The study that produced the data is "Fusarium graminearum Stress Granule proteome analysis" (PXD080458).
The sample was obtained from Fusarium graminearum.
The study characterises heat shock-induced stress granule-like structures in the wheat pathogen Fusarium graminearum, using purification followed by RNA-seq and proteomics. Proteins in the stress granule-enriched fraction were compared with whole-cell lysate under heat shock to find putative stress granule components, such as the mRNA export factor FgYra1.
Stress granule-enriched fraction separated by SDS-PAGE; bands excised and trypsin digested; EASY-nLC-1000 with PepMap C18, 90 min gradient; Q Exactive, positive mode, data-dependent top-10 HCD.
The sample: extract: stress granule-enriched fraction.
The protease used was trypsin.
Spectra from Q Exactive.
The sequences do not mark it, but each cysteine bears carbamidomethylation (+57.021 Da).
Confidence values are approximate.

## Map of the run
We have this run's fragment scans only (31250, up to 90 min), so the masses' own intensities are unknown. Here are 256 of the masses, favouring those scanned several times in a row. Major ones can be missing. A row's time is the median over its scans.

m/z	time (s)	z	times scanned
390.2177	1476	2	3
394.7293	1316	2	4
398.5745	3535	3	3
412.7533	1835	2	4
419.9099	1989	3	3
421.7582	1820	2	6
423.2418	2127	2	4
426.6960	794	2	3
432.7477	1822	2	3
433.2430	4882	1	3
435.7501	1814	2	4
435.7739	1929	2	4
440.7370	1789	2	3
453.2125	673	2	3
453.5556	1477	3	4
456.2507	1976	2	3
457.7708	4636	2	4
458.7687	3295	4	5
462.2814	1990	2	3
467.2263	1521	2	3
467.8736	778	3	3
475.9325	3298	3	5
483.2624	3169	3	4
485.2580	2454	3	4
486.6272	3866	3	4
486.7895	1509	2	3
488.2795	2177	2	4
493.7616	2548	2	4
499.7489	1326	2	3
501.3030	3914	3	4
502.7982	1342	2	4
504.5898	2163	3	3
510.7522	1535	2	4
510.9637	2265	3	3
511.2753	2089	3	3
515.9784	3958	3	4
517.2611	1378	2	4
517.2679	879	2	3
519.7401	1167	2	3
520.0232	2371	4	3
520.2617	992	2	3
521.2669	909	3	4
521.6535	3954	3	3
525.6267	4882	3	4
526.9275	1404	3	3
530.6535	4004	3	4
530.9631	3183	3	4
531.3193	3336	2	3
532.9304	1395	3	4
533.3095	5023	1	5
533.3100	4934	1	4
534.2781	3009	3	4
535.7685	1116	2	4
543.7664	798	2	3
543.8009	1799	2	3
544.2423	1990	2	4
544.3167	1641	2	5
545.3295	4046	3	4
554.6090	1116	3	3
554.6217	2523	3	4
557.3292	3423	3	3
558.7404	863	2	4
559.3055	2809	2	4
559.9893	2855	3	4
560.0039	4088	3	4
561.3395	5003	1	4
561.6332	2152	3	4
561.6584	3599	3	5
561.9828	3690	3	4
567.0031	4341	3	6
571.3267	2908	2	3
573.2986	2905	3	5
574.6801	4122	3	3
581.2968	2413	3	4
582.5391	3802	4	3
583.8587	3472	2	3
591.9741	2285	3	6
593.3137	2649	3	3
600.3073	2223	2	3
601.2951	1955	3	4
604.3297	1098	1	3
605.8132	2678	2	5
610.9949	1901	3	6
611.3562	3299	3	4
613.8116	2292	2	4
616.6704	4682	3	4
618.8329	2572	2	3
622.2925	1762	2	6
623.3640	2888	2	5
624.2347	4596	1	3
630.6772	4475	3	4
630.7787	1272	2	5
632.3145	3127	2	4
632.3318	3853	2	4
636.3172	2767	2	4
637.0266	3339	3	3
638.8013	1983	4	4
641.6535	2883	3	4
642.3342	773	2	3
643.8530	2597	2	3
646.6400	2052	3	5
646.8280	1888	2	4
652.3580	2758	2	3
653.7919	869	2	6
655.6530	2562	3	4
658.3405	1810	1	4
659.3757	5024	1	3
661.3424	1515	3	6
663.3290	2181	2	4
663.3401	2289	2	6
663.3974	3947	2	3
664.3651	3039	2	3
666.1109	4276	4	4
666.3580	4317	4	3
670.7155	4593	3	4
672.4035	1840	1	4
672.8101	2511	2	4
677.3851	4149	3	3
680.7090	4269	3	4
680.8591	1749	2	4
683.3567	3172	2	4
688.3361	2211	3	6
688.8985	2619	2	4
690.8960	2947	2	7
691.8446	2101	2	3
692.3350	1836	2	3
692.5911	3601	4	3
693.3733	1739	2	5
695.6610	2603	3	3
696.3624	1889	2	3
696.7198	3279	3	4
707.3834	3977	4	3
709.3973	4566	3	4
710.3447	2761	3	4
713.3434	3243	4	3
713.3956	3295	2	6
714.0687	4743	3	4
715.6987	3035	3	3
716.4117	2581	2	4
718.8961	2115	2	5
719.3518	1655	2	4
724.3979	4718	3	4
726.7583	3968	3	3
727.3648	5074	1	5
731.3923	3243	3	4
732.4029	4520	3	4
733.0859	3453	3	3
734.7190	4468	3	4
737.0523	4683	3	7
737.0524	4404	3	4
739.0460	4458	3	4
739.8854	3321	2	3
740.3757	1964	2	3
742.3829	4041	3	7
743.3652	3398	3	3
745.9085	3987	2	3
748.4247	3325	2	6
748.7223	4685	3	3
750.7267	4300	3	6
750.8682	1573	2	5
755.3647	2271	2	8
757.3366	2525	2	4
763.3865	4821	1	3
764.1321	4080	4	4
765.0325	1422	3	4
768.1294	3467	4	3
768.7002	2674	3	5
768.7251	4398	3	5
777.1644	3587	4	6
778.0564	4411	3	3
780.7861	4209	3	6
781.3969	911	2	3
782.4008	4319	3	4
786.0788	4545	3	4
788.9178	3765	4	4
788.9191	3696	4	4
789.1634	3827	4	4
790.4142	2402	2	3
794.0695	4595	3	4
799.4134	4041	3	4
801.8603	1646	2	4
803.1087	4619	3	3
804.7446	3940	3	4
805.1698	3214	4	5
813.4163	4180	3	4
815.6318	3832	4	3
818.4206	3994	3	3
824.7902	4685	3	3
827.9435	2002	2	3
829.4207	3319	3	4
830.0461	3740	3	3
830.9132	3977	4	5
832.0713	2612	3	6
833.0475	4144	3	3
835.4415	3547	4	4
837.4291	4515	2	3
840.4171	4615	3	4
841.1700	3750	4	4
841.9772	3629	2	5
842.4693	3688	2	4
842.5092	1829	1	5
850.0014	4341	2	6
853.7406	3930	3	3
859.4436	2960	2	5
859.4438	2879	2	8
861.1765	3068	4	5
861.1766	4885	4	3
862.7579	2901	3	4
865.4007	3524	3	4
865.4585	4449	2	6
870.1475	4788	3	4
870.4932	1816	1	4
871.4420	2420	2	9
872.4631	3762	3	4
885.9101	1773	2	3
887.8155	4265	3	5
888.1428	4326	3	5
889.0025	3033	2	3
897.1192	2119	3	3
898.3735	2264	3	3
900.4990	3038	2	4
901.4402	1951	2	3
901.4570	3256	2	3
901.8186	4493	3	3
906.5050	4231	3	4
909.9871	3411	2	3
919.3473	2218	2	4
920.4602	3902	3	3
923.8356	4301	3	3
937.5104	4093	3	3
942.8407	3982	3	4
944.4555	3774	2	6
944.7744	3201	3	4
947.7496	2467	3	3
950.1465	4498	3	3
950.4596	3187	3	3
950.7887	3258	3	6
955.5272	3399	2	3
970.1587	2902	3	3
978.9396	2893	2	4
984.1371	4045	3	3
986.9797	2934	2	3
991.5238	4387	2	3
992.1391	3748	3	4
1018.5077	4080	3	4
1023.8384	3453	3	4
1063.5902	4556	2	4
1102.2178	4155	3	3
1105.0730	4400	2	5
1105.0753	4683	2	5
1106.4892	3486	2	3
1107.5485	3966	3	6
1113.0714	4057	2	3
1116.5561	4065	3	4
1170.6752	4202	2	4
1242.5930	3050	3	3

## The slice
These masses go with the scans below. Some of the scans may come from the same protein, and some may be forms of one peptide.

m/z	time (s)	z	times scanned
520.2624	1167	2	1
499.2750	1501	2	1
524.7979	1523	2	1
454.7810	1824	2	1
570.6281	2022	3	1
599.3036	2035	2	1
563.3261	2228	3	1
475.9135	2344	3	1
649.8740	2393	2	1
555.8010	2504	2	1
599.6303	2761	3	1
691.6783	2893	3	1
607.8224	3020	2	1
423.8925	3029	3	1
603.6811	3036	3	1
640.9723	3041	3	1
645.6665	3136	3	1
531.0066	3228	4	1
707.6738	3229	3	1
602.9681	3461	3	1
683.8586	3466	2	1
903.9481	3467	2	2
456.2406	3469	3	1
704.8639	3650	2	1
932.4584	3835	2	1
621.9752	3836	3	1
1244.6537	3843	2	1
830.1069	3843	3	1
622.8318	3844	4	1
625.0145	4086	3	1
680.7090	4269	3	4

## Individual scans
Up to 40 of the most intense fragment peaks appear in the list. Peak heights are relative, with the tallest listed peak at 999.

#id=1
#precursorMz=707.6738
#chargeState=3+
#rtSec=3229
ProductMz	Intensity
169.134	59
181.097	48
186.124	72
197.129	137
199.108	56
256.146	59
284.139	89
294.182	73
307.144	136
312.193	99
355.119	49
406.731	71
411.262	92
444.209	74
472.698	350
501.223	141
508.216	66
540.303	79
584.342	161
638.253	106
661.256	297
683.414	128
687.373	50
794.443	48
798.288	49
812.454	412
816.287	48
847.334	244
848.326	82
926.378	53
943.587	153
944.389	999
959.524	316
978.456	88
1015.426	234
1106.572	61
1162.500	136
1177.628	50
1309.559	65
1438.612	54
Possible sequences:
#1 SGKPTLVEFFAPWCGHCK [99%]
Interpreted peaks:
internal PT-H2O 181.097
internal GK 186.124
internal PT 199.108
internal PW-CO 256.146
internal PW 284.139
internal PTL-H2O 294.182
y_2 307.144
internal PTL 312.193
internal CGH 355.119
b_8²⁺ 406.731
internal PTLV 411.262
y_3 444.209
y_7²⁺ 472.698
y_4 501.223
y_8²⁺ 508.216
internal PTLVE 540.303
b_6 584.342
internal PWCGH 638.253
y_5 661.256
b_7 683.414
internal PTLVEF 687.373
b_8-H2O 794.443
internal PWCGHC 798.288
b_8 812.454
y_6 847.334
y_7 944.389
b_9 959.524
y_8 1015.426
y_9 1162.500
b_11 1177.628
y_10 1309.559
y_11 1438.612

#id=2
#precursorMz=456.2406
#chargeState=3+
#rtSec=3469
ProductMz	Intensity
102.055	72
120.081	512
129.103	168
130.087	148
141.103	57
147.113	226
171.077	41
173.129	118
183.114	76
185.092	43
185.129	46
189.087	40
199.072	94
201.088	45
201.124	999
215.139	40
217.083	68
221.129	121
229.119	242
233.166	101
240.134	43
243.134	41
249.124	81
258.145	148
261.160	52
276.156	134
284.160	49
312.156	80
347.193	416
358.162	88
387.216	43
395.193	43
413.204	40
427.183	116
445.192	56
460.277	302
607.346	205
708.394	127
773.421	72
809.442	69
Possible sequences:
#1 DLESLTTFIAEK [99%]
Interpreted peaks:
E immonium 102.055
F immonium 120.081
y_1-H2O 129.103
y_1-NH3 130.087
y_1 147.113
internal IA 185.129
internal ES-CO 189.087
internal ES-H2O 199.072
internal AE 201.088
a_2 201.124
internal LT 215.139
internal ES 217.083
internal TF-CO 221.129
b_2 229.119
internal FI-CO 233.166
internal LE 243.134
internal TF 249.124
y_2-H2O 258.145
internal FI 261.160
y_2 276.156
y_3 347.193
b_3 358.162
b_4-H2O 427.183
b_4 445.192
y_4 460.277
y_5 607.346
y_6 708.394
y_7 809.442

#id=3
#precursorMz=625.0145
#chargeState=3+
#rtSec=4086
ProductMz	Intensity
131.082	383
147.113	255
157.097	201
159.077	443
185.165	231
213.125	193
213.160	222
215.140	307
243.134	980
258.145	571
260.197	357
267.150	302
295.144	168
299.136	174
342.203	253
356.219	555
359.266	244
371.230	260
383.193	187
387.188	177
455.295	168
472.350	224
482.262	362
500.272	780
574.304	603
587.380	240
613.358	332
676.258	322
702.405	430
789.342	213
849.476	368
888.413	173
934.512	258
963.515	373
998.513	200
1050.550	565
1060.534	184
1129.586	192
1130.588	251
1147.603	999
Possible sequences:
#1 SAVIELLPSNFDDIVLK [99%]
Interpreted peaks:
a_2 131.082
y_1 147.113
b_2 159.077
internal VI-CO 185.165
internal VI 213.160
internal IE-CO 215.140
internal IE 243.134
b_3 258.145
y_2 260.197
internal PSN 299.136
internal VIE 342.203
internal IEL 356.219
y_3 359.266
b_4 371.230
y_4 472.350
y_8²⁺ 482.262
b_5 500.272
y_10²⁺ 574.304
y_5 587.380
b_6 613.358
internal PSNFDD 676.258
y_6 702.405
y_7 849.476
y_8 963.515
y_9 1050.550
y_10-H2O 1129.586
y_10-H2O 13C 1130.588
y_10 1147.603

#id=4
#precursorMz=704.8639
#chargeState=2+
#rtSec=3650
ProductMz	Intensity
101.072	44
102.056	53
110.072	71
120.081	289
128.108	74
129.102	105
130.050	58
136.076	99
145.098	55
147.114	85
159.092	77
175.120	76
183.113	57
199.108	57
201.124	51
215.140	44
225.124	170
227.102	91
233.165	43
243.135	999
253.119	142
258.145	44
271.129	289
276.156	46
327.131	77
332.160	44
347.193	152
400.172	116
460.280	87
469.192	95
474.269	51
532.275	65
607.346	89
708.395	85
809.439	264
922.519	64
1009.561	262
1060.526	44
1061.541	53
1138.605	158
Compared with scan 2, this peptide measures about 42.01 Da heavier. The peaks in common include scan 2's y_1, y_2, y_3, y_4, y_5, y_6 and y_7. Moved by the same mass: scan 2's b_2 to 271.129, b_3 to 400.172.
Possible sequences:
#1 [Acetyl]-DLESLTTFIAEK [75%]
Interpreted peaks:
E immonium 102.056
F immonium 120.081
y_1-H2O 129.102
a_1 130.050
y_1 147.114
internal SL-H2O 183.113
internal SL 201.124
internal LT 215.140
a_2 243.135
b_2-H2O 253.119
y_2-H2O 258.145
b_2 271.129
y_2 276.156
y_3 347.193
b_3 400.172
y_4 460.280
b_4-H2O 469.192
y_5 607.346
y_6 708.395
y_7 809.439
y_8 922.519
y_9 1009.561
y_10 1138.605

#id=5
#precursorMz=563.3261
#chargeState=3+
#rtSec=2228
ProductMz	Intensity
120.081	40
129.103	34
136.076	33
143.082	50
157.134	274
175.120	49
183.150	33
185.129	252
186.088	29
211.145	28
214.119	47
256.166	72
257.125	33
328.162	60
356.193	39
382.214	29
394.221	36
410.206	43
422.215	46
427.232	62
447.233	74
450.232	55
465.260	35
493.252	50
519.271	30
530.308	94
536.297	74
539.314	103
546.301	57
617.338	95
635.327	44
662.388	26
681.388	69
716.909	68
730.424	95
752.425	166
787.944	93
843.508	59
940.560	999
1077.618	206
Possible sequences:
#1 LAAAANVHPIIAVGSQR [99%]
Interpreted peaks:
internal AA 143.082
a_2 157.134
y_1 175.120
internal PI-CO 183.150
b_2 185.129
internal AN 186.088
internal PI 211.145
internal NV 214.119
b_3 256.166
internal AAN 257.125
internal AAAN 328.162
internal AANV 356.193
internal ANVH 422.215
y_4 447.233
y_10-H2O²⁺ 530.308
y_10²⁺ 539.314
y_5 546.301
y_6 617.338
y_13²⁺ 681.388
y_14²⁺ 716.909
y_7 730.424
y_15²⁺ 752.425
y_16²⁺ 787.944
y_8 843.508
y_9 940.560
y_10 1077.618

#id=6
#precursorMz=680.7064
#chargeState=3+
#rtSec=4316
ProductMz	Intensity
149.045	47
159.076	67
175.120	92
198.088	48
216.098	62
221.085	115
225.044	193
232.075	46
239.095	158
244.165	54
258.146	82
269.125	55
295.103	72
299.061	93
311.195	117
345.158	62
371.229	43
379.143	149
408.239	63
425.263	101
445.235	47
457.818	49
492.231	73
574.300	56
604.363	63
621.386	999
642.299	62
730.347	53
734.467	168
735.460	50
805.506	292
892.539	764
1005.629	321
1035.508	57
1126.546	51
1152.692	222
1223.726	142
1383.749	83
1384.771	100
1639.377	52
Possible sequences:
#1 ASQSGLLCAFISAIPVHLR [99%]
Interpreted peaks:
b_2 159.076
y_1 175.120
internal SQ-H2O 198.088
internal SQ 216.098
internal CA 232.075
internal SGL 258.146
b_3-H2O 269.125
y_5²⁺ 311.195
internal LCA 345.158
internal SGLL 371.229
internal CAF 379.143
y_3-NH3 408.239
y_3 425.263
internal LCAF 492.231
y_5-NH3 604.363
y_5 621.386
y_6 734.467
y_7 805.506
y_8 892.539
y_9 1005.629
b_10 1035.508
y_10 1152.692
y_11 1223.726
y_12 1383.749

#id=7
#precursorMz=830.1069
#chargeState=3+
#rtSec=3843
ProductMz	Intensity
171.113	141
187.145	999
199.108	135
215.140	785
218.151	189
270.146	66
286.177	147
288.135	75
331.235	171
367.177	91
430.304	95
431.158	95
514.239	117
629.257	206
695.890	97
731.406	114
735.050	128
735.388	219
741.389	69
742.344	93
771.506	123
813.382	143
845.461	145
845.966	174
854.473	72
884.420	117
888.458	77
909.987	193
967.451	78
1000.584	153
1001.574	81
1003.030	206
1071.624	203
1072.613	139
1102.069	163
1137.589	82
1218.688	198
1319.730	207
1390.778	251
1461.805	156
Possible sequences:
#1 TLAPTWEDLAATFANDKNVVIAK [99%]
Interpreted peaks:
internal PT-CO 171.113
a_2 187.145
internal PT 199.108
b_2 215.140
y_2 218.151
internal APT 270.146
b_3 286.177
internal TW 288.135
y_3 331.235
y_4 430.304
internal WED 431.158
internal PTWED 629.257
y_13²⁺ 695.890
y_14²⁺ 731.406
y_20³⁺ 735.050
y_20³⁺ 13C 735.388
internal PTWEDL 742.344
y_7 771.506
y_16²⁺ 845.461
y_16²⁺ 13C 845.966
y_17²⁺ 909.987
y_9 1000.584
y_18²⁺ 1003.030
y_10 1071.624
y_20²⁺ 1102.069
y_21²⁺ 1137.589
y_11 1218.688
y_12 1319.730
y_13 1390.778
y_14 1461.805

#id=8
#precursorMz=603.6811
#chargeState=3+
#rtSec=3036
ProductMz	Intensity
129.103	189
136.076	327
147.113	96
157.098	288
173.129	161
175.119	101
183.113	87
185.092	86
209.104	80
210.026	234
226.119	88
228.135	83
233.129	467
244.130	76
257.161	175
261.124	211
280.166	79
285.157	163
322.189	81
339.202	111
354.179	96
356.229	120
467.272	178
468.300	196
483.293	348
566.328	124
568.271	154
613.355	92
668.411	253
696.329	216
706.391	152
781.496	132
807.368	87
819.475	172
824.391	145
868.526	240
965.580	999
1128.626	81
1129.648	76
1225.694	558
Possible sequences:
#1 VGAGVSIPYPSISIHAIK [99%]
Interpreted peaks:
a_2 129.103
Y immonium 136.076
y_1 147.113
b_2 157.098
internal PS 185.092
internal HA 209.104
internal GVS-H2O 226.119
b_3 228.135
internal PY-CO 233.129
internal GVS 244.130
a_4 257.161
internal PY 261.124
b_4 285.157
internal IHA 322.189
y_4 468.300
y_9²⁺ 483.293
b_7-H2O 566.328
y_11²⁺ 613.355
y_6 668.411
y_7 781.496
y_8 868.526
y_9 965.580
y_11 1225.694

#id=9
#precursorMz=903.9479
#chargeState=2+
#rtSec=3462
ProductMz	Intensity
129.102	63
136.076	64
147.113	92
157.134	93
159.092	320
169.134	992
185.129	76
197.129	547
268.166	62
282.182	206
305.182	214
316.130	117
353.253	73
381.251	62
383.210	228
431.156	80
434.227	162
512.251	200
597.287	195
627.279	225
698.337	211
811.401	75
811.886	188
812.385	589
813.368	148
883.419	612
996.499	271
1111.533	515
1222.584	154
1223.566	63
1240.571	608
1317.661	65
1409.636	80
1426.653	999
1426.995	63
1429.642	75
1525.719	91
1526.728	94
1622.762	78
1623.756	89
Possible sequences:
#1 LAPVWEDLANTYESAK [99%]
Interpreted peaks:
y_1-H2O 129.102
Y immonium 136.076
y_1 147.113
a_2 157.134
W immonium 159.092
internal PV-CO 169.134
b_2 185.129
internal PV 197.129
internal APV 268.166
b_3 282.182
y_3 305.182
internal WE 316.130
a_4 353.253
b_4 381.251
internal PVW 383.210
internal WED 431.156
y_4 434.227
internal PVWE 512.251
y_5 597.287
internal PVWED 627.279
y_6 698.337
b_7 811.401
y_14²⁺ 811.886
y_7 812.385
y_8 883.419
y_9 996.499
y_10 1111.533
y_11 1240.571
y_12-NH3 1409.636
y_12 1426.653
y_13 1525.719
y_13 13C 1526.728
y_14 1622.762
y_14 13C 1623.756

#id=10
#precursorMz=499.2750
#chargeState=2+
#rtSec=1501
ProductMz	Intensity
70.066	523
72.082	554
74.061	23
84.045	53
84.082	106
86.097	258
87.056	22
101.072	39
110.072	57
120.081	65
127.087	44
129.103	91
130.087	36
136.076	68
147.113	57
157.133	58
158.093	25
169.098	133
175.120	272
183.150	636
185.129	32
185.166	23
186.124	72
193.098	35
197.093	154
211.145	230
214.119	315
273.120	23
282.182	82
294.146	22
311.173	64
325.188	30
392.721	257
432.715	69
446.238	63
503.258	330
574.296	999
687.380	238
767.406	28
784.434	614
Possible sequences:
#1 VNPIAGGVDR [99%]
Interpreted peaks:
P immonium 70.066
V immonium 72.082
L/I immonium 86.097
N immonium 87.056
internal IA-CO 157.133
y_1-NH3 158.093
y_1 175.120
internal PI-CO 183.150
internal IA 185.129
a_2 186.124
b_2-NH3 197.093
internal PI 211.145
b_2 214.119
y_2-NH3 273.120
internal PIA 282.182
b_3-NH3 294.146
b_3 311.173
internal NPI 325.188
y_8²⁺ 392.721
y_4 446.238
y_5 503.258
y_6 574.296
y_7 687.380
y_8-NH3 767.406
y_8 784.434

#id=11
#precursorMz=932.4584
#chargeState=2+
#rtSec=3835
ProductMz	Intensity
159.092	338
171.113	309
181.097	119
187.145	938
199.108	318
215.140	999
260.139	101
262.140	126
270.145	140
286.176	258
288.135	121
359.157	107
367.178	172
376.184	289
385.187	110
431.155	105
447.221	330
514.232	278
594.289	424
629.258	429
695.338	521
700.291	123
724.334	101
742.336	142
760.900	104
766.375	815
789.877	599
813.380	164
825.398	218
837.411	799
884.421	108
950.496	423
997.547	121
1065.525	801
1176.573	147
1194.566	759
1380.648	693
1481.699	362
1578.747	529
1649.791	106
Against scan 7, the neutral mass is about 624.40 Da lighter. Recurring here: scan 7's b_2 and b_3. Shifted by that mass: scan 7's y_9 to 376.184 (y_3 here), y_10 to 447.221 (y_4 here), y_11 to 594.289 (y_5 here), y_12 to 695.338 (y_6 here), y_13 to 766.375 (y_7 here).
Possible sequences:
#1 TLAPTWEDLAATFANDK [99%]
Interpreted peaks:
W immonium 159.092
internal PT-CO 171.113
internal PT-H2O 181.097
a_2 187.145
internal PT 199.108
b_2 215.140
internal TW-CO 260.139
y_2 262.140
internal APT 270.145
b_3 286.176
internal TW 288.135
y_3-NH3 359.157
internal PTW-H2O 367.178
y_3 376.184
internal PTW 385.187
internal WED 431.155
y_4 447.221
internal PTWE 514.232
y_5 594.289
internal PTWED 629.258
y_6 695.338
y_7 766.375
y_14²⁺ 789.877
y_15²⁺ 825.398
y_8 837.411
y_9 950.496
y_10 1065.525
y_11 1194.566
y_12 1380.648
y_13 1481.699
y_14 1578.747
y_15 1649.791

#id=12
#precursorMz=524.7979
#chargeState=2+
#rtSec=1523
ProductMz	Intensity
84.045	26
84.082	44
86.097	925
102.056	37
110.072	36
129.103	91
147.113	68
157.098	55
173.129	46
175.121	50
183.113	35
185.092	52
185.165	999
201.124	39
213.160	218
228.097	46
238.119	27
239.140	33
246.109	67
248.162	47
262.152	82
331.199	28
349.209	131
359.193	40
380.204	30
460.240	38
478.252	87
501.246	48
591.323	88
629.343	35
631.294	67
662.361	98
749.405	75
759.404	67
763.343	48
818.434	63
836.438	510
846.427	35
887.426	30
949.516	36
Possible sequences:
#1 VISSALETTK [99%]
Interpreted peaks:
E-H2O immonium 84.045
K-NH3 immonium 84.082
L/I immonium 86.097
E immonium 102.056
y_1-H2O 129.103
y_1 147.113
internal IS-CO 173.129
internal IS-H2O 183.113
a_2 185.165
internal IS 201.124
b_2 213.160
internal SSA-H2O 228.097
internal SSA 246.109
y_2 248.162
y_3-H2O 331.199
y_3 349.209
internal ISSA 359.193
y_4-H2O 460.240
y_4 478.252
y_7 749.405
y_8-H2O 818.434
y_8 836.438
y_9 949.516

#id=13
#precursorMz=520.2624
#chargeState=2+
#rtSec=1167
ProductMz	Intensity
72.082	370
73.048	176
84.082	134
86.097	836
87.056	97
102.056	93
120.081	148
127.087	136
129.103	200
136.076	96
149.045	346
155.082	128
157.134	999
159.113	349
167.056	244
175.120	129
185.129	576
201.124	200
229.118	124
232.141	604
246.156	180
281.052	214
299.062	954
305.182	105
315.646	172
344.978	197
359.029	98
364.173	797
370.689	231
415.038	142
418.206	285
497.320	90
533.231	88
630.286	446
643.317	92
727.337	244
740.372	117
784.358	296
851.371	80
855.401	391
Possible sequences:
#1 AIAGPPDAS[Formyl]GR [85%]
Interpreted peaks:
L/I immonium 86.097
internal GP-CO 127.087
internal GP 155.082
a_2 157.134
y_1 175.120
b_2 185.129
y_2 232.141
y_6²⁺ 315.646
y_7²⁺ 364.173
y_4 418.206
y_5 533.231
y_6 630.286
y_7 727.337
y_8 784.358
y_9 855.401

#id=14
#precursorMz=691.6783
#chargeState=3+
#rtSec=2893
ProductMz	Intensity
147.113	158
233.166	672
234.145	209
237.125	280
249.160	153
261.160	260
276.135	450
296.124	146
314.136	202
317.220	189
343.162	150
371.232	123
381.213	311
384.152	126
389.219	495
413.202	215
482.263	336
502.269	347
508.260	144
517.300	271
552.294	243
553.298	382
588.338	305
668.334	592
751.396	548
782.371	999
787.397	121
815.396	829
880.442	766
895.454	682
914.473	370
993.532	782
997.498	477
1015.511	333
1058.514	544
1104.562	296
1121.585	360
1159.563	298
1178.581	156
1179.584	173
Possible sequences:
#1 KLEMPSEVTYLNDATFSK [99%]
Interpreted peaks:
y_1 147.113
y_2 234.145
internal PSE-H2O 296.124
internal PSE 314.136
internal LND 343.162
b_3 371.232
y_3 381.213
internal PSEV 413.202
y_4 482.263
b_4 502.269
b_9²⁺ 508.260
y_5 553.298
y_6 668.334
y_7 782.371
b_7 815.396
y_8 895.454
b_8 914.473
b_9-H2O 997.498
b_9 1015.511
y_9 1058.514
y_10 1159.563
b_10 1178.581
b_10 13C 1179.584

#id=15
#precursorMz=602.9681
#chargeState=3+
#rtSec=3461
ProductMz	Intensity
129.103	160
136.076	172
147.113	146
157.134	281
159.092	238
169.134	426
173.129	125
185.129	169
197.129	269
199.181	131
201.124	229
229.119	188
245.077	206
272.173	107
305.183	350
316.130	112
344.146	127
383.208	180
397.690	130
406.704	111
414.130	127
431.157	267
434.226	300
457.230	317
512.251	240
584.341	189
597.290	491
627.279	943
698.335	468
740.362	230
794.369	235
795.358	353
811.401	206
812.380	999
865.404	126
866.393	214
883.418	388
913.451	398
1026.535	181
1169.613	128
The same neutral mass as scan 9, in a different charge state and at about the same time. Recurring here: that scan's b_7, y_1, y_3, y_4, y_5, y_6, y_7 and y_8.
Possible sequences:
#1 LAPVWEDLANTYESAK [99%]
Interpreted peaks:
y_1-H2O 129.103
Y immonium 136.076
y_1 147.113
a_2 157.134
W immonium 159.092
internal PV-CO 169.134
b_2 185.129
internal PV 197.129
y_2-NH3 201.124
internal DL 229.119
internal ED 245.077
y_3 305.183
internal WE 316.130
internal PVW 383.208
y_7-H2O²⁺ 397.690
internal WED 431.157
y_4 434.226
internal PVWE 512.251
y_5 597.290
internal PVWED 627.279
y_6 698.335
internal PVWEDL 740.362
y_7-H2O 794.369
y_7-NH3 795.358
b_7 811.401
y_7 812.380
y_8-H2O 865.404
y_8-NH3 866.393
y_8 883.418
Looks chimeric with: KAGLDVLDIDEVILTGGTSHTPR, charge 4, m/z 602.57; its peaks: y_2 272.173, b_6 584.341, y_9 913.451, y_10 1026.535, b_11 1169.613

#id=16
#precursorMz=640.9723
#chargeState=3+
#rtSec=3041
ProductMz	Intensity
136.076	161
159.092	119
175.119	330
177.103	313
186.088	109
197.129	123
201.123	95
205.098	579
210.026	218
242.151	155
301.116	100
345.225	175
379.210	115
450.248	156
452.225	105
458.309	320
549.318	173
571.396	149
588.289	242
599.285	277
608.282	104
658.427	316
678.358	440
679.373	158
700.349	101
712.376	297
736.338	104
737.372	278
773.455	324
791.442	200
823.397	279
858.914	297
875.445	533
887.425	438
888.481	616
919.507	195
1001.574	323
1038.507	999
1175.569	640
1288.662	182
Possible sequences:
#1 FGAGDGQLHYYLFNYR [99%]
Interpreted peaks:
Y immonium 136.076
y_1 175.119
a_2 177.103
internal GQ 186.088
b_2 205.098
internal DGQ 301.116
y_3 452.225
y_8²⁺ 588.289
y_10-NH3²⁺ 700.349
y_5 712.376
y_11²⁺ 737.372
y_13²⁺ 823.397
y_14²⁺ 858.914
y_6 875.445
y_15²⁺ 887.425
y_7 1038.507
y_8 1175.569
y_9 1288.662
Looks chimeric with: LQHAVELQIDDSLLVAR, charge 3, m/z 640.69; its peaks: b_2 242.151, y_3 345.225, b_3 379.210, b_4 450.248, y_4 458.309, b_5 549.318, y_5 571.396, y_6 658.427, b_6 678.358, y_7 773.455, b_7 791.442, y_8 888.481, b_8 919.507

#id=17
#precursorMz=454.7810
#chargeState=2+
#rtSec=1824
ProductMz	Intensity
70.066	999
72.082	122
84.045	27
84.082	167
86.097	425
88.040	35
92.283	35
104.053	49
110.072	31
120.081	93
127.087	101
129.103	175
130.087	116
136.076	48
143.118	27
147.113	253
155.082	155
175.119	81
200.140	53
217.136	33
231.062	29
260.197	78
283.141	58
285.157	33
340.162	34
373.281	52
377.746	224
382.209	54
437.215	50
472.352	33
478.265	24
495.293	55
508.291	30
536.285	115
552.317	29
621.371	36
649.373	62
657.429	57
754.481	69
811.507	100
Possible sequences:
#1 PGPGQVLIK [99%]
Interpreted peaks:
P immonium 70.066
V immonium 72.082
Q-NH3 immonium 84.045
K-NH3 immonium 84.082
L/I immonium 86.097
a_2 127.087
y_1-H2O 129.103
y_1-NH3 130.087
y_1 147.113
b_2 155.082
y_2 260.197
internal PGQ 283.141
internal GQV 285.157
internal GPGQ 340.162
y_3 373.281
y_7²⁺ 377.746
internal PGQV 382.209
b_5 437.215
y_4 472.352
internal PGQVL 495.293
a_6 508.291
b_6 536.285
a_7 621.371
b_7 649.373
y_6 657.429
y_7 754.481
y_8 811.507

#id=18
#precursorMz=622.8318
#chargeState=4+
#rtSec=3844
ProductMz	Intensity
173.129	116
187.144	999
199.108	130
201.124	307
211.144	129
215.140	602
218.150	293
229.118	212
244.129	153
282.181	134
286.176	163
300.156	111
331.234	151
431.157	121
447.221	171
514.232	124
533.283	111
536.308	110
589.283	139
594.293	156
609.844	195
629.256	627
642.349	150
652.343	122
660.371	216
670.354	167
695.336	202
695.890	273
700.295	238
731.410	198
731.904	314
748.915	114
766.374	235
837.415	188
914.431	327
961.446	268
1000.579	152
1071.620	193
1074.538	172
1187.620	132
The same neutral mass as scan 7, at another charge and at about the same time. The peaks in common include that scan's b_2, b_3, y_2, y_3, y_9, y_10, y_13²⁺ and y_14²⁺.
Possible sequences:
#1 TLAPTWEDLAATFANDKNVVIAK [99%]
Interpreted peaks:
a_2 187.144
internal PT 199.108
y_2-NH3 201.124
b_2 215.140
y_2 218.150
internal DL 229.118
internal DK 244.129
internal LAP 282.181
b_3 286.176
internal DLA 300.156
y_3 331.234
internal WED 431.157
internal PTWE 514.232
y_10²⁺ 536.308
y_11²⁺ 609.844
internal PTWED 629.256
b_6-H2O 652.343
y_12²⁺ 660.371
b_6 670.354
y_13²⁺ 695.890
y_14²⁺ 731.410
b_8 914.431
y_9 1000.579
y_10 1071.620

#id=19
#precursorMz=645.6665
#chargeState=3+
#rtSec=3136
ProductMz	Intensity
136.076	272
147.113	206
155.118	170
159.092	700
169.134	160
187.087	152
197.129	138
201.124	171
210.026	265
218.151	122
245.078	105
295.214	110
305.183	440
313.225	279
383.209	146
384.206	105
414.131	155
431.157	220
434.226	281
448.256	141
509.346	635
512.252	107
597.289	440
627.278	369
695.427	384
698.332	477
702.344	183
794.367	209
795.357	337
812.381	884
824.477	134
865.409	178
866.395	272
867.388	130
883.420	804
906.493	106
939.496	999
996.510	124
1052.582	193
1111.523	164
Relative to scan 15, the neutral mass is about 128.10 Da heavier. Recurring here: scan 15's y_1, y_3, y_4, y_5, y_6, y_7 and y_8. Moved by the same mass: that scan's b_2 to 313.225 (b_3 here), b_7 to 939.496 (b_8 here).
Possible sequences:
#1 KLAPVWEDLANTYESAK [99%]
Interpreted peaks:
Y immonium 136.076
y_1 147.113
W immonium 159.092
b_4-NH3²⁺ 197.129
y_2-NH3 201.124
y_2 218.151
internal ED 245.078
b_3-H2O 295.214
y_3 305.183
b_3 313.225
internal PVW 383.209
internal WED 431.157
y_4 434.226
b_5 509.346
internal PVWE 512.252
y_5 597.289
internal PVWED 627.278
b_6 695.427
y_6 698.332
y_7-H2O 794.367
y_7-NH3 795.357
y_7 812.381
b_7 824.477
y_8-H2O 865.409
y_8-NH3 866.395
y_8 883.420
b_8 939.496
y_9 996.510
b_9 1052.582
y_10 1111.523

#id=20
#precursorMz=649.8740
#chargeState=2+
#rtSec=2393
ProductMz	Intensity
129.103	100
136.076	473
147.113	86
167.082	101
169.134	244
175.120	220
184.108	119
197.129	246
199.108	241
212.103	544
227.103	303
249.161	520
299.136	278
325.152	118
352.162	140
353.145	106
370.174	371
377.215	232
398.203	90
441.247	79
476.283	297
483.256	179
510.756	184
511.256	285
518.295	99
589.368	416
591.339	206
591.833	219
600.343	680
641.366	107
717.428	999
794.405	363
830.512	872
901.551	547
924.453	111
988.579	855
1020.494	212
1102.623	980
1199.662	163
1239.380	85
Possible sequences:
#1 VPNSAIQLVTTR [99%]
Interpreted peaks:
a_2 169.134
y_1 175.120
internal PN-CO 184.108
b_2 197.129
internal PN 212.103
internal PNS 299.136
internal PNSA 370.174
y_3 377.215
b_4 398.203
y_4 476.283
internal PNSAI 483.256
y_5 589.368
y_11-H2O²⁺ 591.339
y_11-NH3²⁺ 591.833
y_11²⁺ 600.343
precursor-NH3²⁺ 641.366
y_6 717.428
y_7 830.512
y_8 901.551
y_9 988.579
y_10 1102.623

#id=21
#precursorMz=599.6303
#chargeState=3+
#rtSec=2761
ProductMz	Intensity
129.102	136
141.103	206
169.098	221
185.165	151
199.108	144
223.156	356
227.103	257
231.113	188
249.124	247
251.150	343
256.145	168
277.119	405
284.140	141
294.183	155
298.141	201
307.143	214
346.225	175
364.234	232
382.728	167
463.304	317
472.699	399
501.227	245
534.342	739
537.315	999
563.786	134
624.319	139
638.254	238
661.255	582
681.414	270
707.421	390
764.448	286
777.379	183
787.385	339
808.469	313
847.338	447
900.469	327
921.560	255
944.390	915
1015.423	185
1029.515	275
Possible sequences:
#1 HILVAFTAPWCGHCK [99%]
Interpreted peaks:
y_1-H2O 129.102
internal AP-CO 141.103
internal AP 169.098
a_2 223.156
internal FT-H2O 231.113
internal FT 249.124
b_2 251.150
internal PW-CO 256.145
internal PW 284.140
y_2 307.143
b_3-H2O 346.225
b_3 364.234
b_7-H2O²⁺ 382.728
b_4 463.304
y_7²⁺ 472.699
y_4 501.227
b_5 534.342
internal PWCGH 638.254
y_5 661.255
b_6 681.414
b_7-H2O 764.448
y_6 847.338
y_7 944.390
y_8 1015.423

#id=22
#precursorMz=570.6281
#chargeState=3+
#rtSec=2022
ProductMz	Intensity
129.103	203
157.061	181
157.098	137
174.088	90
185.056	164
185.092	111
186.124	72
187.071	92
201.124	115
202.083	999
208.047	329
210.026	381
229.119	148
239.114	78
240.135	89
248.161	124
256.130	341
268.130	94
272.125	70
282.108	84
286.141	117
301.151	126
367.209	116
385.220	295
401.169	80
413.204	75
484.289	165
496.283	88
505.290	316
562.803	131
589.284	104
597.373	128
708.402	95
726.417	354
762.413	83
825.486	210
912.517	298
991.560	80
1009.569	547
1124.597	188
Possible sequences:
#1 SNVEGVDPSVEIVHTK [99%]
Interpreted peaks:
y_1-H2O 129.103
internal GV 157.098
a_2 174.088
b_2-NH3 185.056
internal PS 185.092
internal EG 187.071
internal VE-CO 201.124
b_2 202.083
internal VE 229.119
internal HT 239.114
y_2 248.161
internal VEG-H2O 268.130
internal GVD 272.125
internal VEG 286.141
b_3 301.151
y_3-H2O 367.209
y_3 385.220
internal EGVD 401.169
internal PSVE 413.204
y_4 484.289
y_9-H2O²⁺ 496.283
y_9²⁺ 505.290
y_10²⁺ 562.803
y_5 597.373
y_6-H2O 708.402
y_6 726.417
y_7 825.486
y_8 912.517
y_9-H2O 991.560
y_9 1009.569
y_10 1124.597

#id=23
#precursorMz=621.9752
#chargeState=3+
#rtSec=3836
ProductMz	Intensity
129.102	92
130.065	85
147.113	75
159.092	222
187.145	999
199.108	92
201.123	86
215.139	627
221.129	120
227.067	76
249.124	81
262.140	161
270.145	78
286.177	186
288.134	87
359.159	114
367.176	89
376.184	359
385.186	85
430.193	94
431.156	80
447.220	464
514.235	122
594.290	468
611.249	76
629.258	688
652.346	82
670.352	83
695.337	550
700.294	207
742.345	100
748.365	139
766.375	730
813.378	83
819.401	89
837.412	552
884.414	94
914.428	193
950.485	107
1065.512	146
The same neutral mass as scan 11, in a different charge state and at about the same time. The peaks in common include that scan's b_3, y_2, y_3, y_4, y_5, y_6, y_7 and y_8.
Possible sequences:
#1 TLAPTWEDLAATFANDK [99%]
Interpreted peaks:
y_1-H2O 129.102
y_1 147.113
W immonium 159.092
a_2 187.145
internal PT 199.108
b_2 215.139
internal TF-CO 221.129
internal TF 249.124
y_2 262.140
internal APT 270.145
b_3 286.177
internal TW 288.134
y_3-NH3 359.159
internal PTW-H2O 367.176
y_3 376.184
internal PTW 385.186
y_4-NH3 430.193
internal WED 431.156
y_4 447.220
y_5 594.290
internal PTWED 629.258
b_6-H2O 652.346
b_6 670.352
y_6 695.337
internal PTWEDL 742.345
y_7-H2O 748.365
y_7 766.375
y_8-H2O 819.401
y_8 837.412
b_8 914.428

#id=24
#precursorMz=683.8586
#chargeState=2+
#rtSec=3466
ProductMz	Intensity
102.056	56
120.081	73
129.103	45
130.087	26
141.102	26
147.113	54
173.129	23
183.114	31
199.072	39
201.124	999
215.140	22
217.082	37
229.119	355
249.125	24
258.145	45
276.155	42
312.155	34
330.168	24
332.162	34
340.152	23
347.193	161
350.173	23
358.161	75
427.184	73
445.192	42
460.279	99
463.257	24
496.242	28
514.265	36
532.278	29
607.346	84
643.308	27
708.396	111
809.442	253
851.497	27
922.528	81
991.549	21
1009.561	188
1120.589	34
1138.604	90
The same neutral mass as scan 2, in a different charge state and at about the same time. The peaks in common include scan 2's b_4, y_1, y_2, y_3, y_4, y_5, y_6 and y_7.
Possible sequences:
#1 DLESLTTFIAEK [99%]
Interpreted peaks:
E immonium 102.056
F immonium 120.081
y_1-H2O 129.103
y_1-NH3 130.087
y_1 147.113
internal ES-H2O 199.072
a_2 201.124
internal LT 215.140
internal ES 217.082
b_2 229.119
internal TF 249.125
y_2-H2O 258.145
y_2 276.155
a_3 330.168
internal TTF-H2O 332.162
b_3-H2O 340.152
y_3 347.193
internal TTF 350.173
b_3 358.161
b_4-H2O 427.184
b_4 445.192
y_4 460.279
internal LTTF 463.257
y_5 607.346
y_6 708.396
y_7 809.442
y_8 922.528
y_9-H2O 991.549
y_9 1009.561
y_10-H2O 1120.589
y_10 1138.604

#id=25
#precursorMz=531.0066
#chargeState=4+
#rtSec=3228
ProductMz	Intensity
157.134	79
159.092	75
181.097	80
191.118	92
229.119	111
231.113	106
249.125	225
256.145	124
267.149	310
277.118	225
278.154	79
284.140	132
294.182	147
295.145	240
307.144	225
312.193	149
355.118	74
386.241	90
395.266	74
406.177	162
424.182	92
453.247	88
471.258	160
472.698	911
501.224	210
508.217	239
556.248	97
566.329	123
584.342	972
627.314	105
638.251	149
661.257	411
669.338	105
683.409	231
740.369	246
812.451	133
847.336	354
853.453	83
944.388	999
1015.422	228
Same neutral mass as scan 1, in a different charge state and at about the same time. Recurring here: that scan's y_2, y_4, y_5, y_6, y_7, y_7²⁺, y_8 and y_8²⁺.
Possible sequences:
#1 SGKPTLVEFFAPWCGHCK [99%]
Interpreted peaks:
W immonium 159.092
internal VE 229.119
internal EF-CO 249.125
internal PW-CO 256.145
internal FF-CO 267.149
internal EF 277.118
internal PW 284.140
internal PTL-H2O 294.182
internal FF 295.145
y_2 307.144
internal PTL 312.193
internal CGH 355.118
b_5-H2O 453.247
b_5 471.258
y_7²⁺ 472.698
y_4 501.224
y_8²⁺ 508.217
b_6-H2O 566.329
b_6 584.342
internal PWCGH 638.251
y_5 661.257
b_7 683.409
b_8 812.451
y_6 847.336
y_7 944.388
y_8 1015.422

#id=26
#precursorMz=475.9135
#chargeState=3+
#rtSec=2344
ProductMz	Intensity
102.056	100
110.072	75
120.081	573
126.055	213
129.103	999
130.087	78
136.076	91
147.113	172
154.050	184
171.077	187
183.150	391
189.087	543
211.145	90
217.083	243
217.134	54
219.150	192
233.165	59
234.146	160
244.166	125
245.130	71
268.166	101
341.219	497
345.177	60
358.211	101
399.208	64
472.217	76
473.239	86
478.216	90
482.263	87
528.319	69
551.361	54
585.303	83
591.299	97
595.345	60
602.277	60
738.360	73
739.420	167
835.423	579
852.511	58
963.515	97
Possible sequences:
#1 SEFVKPFLDESK [99%]
Interpreted peaks:
E immonium 102.056
F immonium 120.081
y_1-H2O 129.103
y_1-NH3 130.087
y_1 147.113
a_2 189.087
b_2 217.083
y_2 234.146
y_3-H2O 345.177
internal PFL 358.211
internal PFLD 473.239
y_4 478.216
y_8²⁺ 482.263
y_5 591.299
y_8 963.515

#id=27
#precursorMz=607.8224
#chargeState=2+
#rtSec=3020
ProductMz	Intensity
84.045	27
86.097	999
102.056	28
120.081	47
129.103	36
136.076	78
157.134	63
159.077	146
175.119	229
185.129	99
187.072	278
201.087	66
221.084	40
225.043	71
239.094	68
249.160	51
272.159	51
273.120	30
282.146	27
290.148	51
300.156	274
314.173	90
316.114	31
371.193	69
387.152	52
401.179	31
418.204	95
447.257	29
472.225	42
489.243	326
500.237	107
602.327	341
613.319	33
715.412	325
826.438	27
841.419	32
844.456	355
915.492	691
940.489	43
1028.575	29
Possible sequences:
#1 DAIAELLAQDR [99%]
Interpreted peaks:
E-H2O immonium 84.045
L/I immonium 86.097
E immonium 102.056
internal AI-CO 157.134
a_2 159.077
y_1 175.119
internal AI 185.129
b_2 187.072
internal AE 201.087
a_3 272.159
y_2-NH3 273.120
b_3-H2O 282.146
y_2 290.148
b_3 300.156
internal IAE 314.173
b_4 371.193
y_3-NH3 401.179
y_3 418.204
y_4 489.243
b_5 500.237
y_5 602.327
b_6 613.319
y_6 715.412
y_7-H2O 826.438
y_7 844.456
y_8 915.492
y_9 1028.575

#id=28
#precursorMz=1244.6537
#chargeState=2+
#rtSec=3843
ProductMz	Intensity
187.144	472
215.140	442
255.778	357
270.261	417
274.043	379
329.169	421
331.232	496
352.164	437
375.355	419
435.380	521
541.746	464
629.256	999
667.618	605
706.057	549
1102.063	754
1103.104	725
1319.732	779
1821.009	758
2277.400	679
The same neutral mass as scan 7, in a different charge state and at about the same time. The peaks in common include that scan's b_2, y_3, y_12 and y_20²⁺.
Possible sequences:
#1 TLAPTWEDLAATFANDKNVVIAK [60%]
Interpreted peaks:
a_2 187.144
b_2 215.140
y_3 331.232
internal PTWED 629.256
y_20²⁺ 1102.063
y_12 1319.732

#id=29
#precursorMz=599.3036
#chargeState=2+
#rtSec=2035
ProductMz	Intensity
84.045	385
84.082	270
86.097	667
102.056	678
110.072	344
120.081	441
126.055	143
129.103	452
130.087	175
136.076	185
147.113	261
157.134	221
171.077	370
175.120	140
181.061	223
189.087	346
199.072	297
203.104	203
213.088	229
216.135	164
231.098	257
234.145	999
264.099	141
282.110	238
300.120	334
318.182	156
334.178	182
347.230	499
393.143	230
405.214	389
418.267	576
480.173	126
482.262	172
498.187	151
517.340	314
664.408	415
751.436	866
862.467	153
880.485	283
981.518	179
Possible sequences:
#1 ESTESFVAISK [99%]
Interpreted peaks:
E-H2O immonium 84.045
K-NH3 immonium 84.082
L/I immonium 86.097
a_1 102.056
F immonium 120.081
y_1-H2O 129.103
y_1-NH3 130.087
y_1 147.113
a_2 189.087
b_2-H2O 199.072
internal TE-CO 203.104
internal TE-H2O 213.088
y_2-H2O 216.135
internal TE 231.098
y_2 234.145
b_3-H2O 300.120
internal FVA 318.182
internal SFV 334.178
y_3 347.230
internal SFVA 405.214
y_4 418.267
y_9-H2O²⁺ 482.262
y_5 517.340
y_6 664.408
y_7 751.436
y_8-H2O 862.467
y_8 880.485

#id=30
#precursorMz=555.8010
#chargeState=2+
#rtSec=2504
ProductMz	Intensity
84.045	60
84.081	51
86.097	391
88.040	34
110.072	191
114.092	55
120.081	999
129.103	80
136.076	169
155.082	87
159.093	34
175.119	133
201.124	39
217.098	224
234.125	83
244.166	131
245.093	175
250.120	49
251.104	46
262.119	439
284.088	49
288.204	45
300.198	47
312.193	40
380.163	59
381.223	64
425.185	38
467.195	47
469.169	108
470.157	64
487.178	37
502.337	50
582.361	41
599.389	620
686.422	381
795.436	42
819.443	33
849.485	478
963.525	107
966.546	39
Possible sequences:
#1 FNYSPTILR [99%]
Interpreted peaks:
L/I immonium 86.097
F immonium 120.081
Y immonium 136.076
y_1 175.119
a_2 234.125
b_2-NH3 245.093
internal YS 251.104
b_2 262.119
y_2 288.204
y_5²⁺ 300.198
internal PTI 312.193
b_3 425.185
y_4 502.337
y_5-NH3 582.361
y_5 599.389
y_6 686.422
y_7 849.485
y_8 963.525

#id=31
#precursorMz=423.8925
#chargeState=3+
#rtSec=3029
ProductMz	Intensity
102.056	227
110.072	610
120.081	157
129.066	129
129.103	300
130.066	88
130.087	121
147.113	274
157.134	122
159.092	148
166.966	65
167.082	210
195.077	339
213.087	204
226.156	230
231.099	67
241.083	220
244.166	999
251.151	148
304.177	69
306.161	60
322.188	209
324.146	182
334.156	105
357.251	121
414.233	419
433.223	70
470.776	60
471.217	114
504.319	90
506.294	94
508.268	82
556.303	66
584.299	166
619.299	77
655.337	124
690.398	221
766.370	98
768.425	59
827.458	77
Possible sequences:
#1 EEALHWFLPK [99%]
Interpreted peaks:
a_1 102.056
H immonium 110.072
F immonium 120.081
y_1-H2O 129.103
y_1-NH3 130.087
y_1 147.113
W immonium 159.092
y_2-H2O 226.156
a_2 231.099
b_2-H2O 241.083
y_2 244.166
internal LH 251.151
internal WF-CO 306.161
internal ALH 322.188
internal HW 324.146
internal WF 334.156
y_3 357.251
y_6²⁺ 414.233
y_7²⁺ 470.776
internal HWF 471.217
y_4 504.319
y_8²⁺ 506.294
internal ALHW 508.268
internal LHWF 584.299
y_5 690.398
y_6 827.458

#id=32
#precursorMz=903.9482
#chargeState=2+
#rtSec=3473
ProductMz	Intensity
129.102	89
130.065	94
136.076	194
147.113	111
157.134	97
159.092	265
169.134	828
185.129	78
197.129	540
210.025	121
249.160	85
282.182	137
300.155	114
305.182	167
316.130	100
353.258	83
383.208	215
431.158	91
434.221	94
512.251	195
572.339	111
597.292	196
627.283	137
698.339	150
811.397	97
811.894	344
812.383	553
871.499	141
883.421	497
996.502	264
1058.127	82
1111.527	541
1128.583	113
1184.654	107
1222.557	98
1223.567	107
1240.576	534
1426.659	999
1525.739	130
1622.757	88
The same precursor as scan 9 and at about the same time. The peaks in common include that scan's y_8, y_9, y_10, y_11, y_12, y_13, y_14 and y_14²⁺.
Possible sequences:
#1 LAPVWEDLANTYESAK [99%]
Interpreted peaks:
y_1-H2O 129.102
Y immonium 136.076
y_1 147.113
a_2 157.134
W immonium 159.092
internal PV-CO 169.134
b_2 185.129
internal PV 197.129
b_3 282.182
internal DLA 300.155
y_3 305.182
internal WE 316.130
internal PVW 383.208
internal WED 431.158
y_4 434.221
internal PVWE 512.251
y_5 597.292
internal PVWED 627.283
y_6 698.339
b_7 811.397
y_14²⁺ 811.894
y_7 812.383
y_8 883.421
y_9 996.502
y_10 1111.527
y_11-H2O 1222.557
y_11-NH3 1223.567
y_11 1240.576
y_12 1426.659
y_13 1525.739
y_14 1622.757

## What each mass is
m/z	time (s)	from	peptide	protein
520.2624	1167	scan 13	AIAGPPDAS[Formyl]GR	Enoyl reductase (ER) domain-containing protein (A0A4U9EN46)
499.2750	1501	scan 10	VNPIAGGVDR	NMT1
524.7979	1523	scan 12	VISSALETTK	glutamate-5-semialdehyde dehydrogenase (A0A2H3FJJ1)
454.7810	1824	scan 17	PGPGQVLIK	Enoyl reductase (ER) domain-containing protein (A0A4U9EN46)
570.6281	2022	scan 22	SNVEGVDPSVEIVHTK	Enoyl reductase (ER) domain-containing protein (A0A4U9EN46)
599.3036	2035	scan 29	ESTESFVAISK	glutamate-5-semialdehyde dehydrogenase (A0A2H3FJJ1)
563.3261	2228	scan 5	LAAAANVHPIIAVGSQR	Enoyl reductase (ER) domain-containing protein (A0A4U9EN46)
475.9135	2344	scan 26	SEFVKPFLDESK	Enoyl reductase (ER) domain-containing protein (A0A4U9EN46)
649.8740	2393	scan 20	VPNSAIQLVTTR	glutamate-5-semialdehyde dehydrogenase (A0A2H3FJJ1)
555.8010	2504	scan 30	FNYSPTILR	NMT1
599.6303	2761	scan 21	HILVAFTAPWCGHCK	protein disulfide-isomerase (A0A2H3HTR9)
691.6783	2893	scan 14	KLEMPSEVTYLNDATFSK	protein disulfide-isomerase (A0A2H3HTR9)
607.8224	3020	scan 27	DAIAELLAQDR	glutamate-5-semialdehyde dehydrogenase (A0A2H3FJJ1)
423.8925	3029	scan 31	EEALHWFLPK	NMT1
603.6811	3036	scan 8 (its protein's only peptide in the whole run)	VGAGVSIPYPSISIHAIK	Protein LOT5 (A0A2H3FKS3) (rests on one peptide)
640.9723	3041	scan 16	FGAGDGQLHYYLFNYR	NMT1
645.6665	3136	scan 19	KLAPVWEDLANTYESAK	protein disulfide-isomerase (A0A2H3HTR9)
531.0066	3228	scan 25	SGKPTLVEFFAPWCGHCK	protein disulfide-isomerase (A0A2H3HTR9)
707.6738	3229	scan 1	SGKPTLVEFFAPWCGHCK	protein disulfide-isomerase (A0A2H3HTR9)
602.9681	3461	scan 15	LAPVWEDLANTYESAK	protein disulfide-isomerase (A0A2H3HTR9)
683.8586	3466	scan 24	DLESLTTFIAEK	protein disulfide-isomerase (A0A2H3HTR9)
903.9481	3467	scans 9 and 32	LAPVWEDLANTYESAK	protein disulfide-isomerase (A0A2H3HTR9)
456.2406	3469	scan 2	DLESLTTFIAEK	protein disulfide-isomerase (A0A2H3HTR9)
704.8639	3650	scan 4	[Acetyl]-DLESLTTFIAEK (uncertain)	protein disulfide-isomerase (A0A2H3HTR9), if the peptide is right
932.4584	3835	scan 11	TLAPTWEDLAATFANDK	protein disulfide-isomerase (A0A2H3HTR9)
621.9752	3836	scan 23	TLAPTWEDLAATFANDK	protein disulfide-isomerase (A0A2H3HTR9)
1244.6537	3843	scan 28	TLAPTWEDLAATFANDKNVVIAK (uncertain)	protein disulfide-isomerase (A0A2H3HTR9), if the peptide is right
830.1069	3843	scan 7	TLAPTWEDLAATFANDKNVVIAK	protein disulfide-isomerase (A0A2H3HTR9)
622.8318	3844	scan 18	TLAPTWEDLAATFANDKNVVIAK	protein disulfide-isomerase (A0A2H3HTR9)
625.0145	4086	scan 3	SAVIELLPSNFDDIVLK	protein disulfide-isomerase (A0A2H3HTR9)
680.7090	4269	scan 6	ASQSGLLCAFISAIPVHLR	NMT1

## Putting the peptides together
- Scans 1, 2, 3, 7, 9, 11, 14, 15, 18, 19, 21, 23, 24, 25 and 32: 9 peptides of protein disulfide-isomerase (FUG_LOCUS122192, A0A2H3HTR9, Gibberella zeae). These scans cover residues 20-71, 117-128, 136-153 and 160-197 of its 380 residues. Scans 4 and 28 may belong here too.
- Scans 5, 13, 17, 22 and 26: 5 peptides of Enoyl reductase (ER) domain-containing protein (FUG_LOCUS133065, A0A4U9EN46, Gibberella zeae). These scans cover residues 22-30, 183-211, 264-274 and 285-300 of its 375 residues.
- Scans 6, 10, 16, 30 and 31: 5 peptides of Glycylpeptide N-tetradecanoyltransferase (NMT1, Q4I061, Gibberella zeae). These scans cover residues 228-236, 254-272, 407-416 and 522-547 of its 564 residues.
- Scans 12, 20, 27 and 29: 4 peptides of glutamate-5-semialdehyde dehydrogenase (FUG_LOCUS35180, A0A2H3FJJ1, Gibberella zeae). These scans cover residues 158-201 of its 445 residues.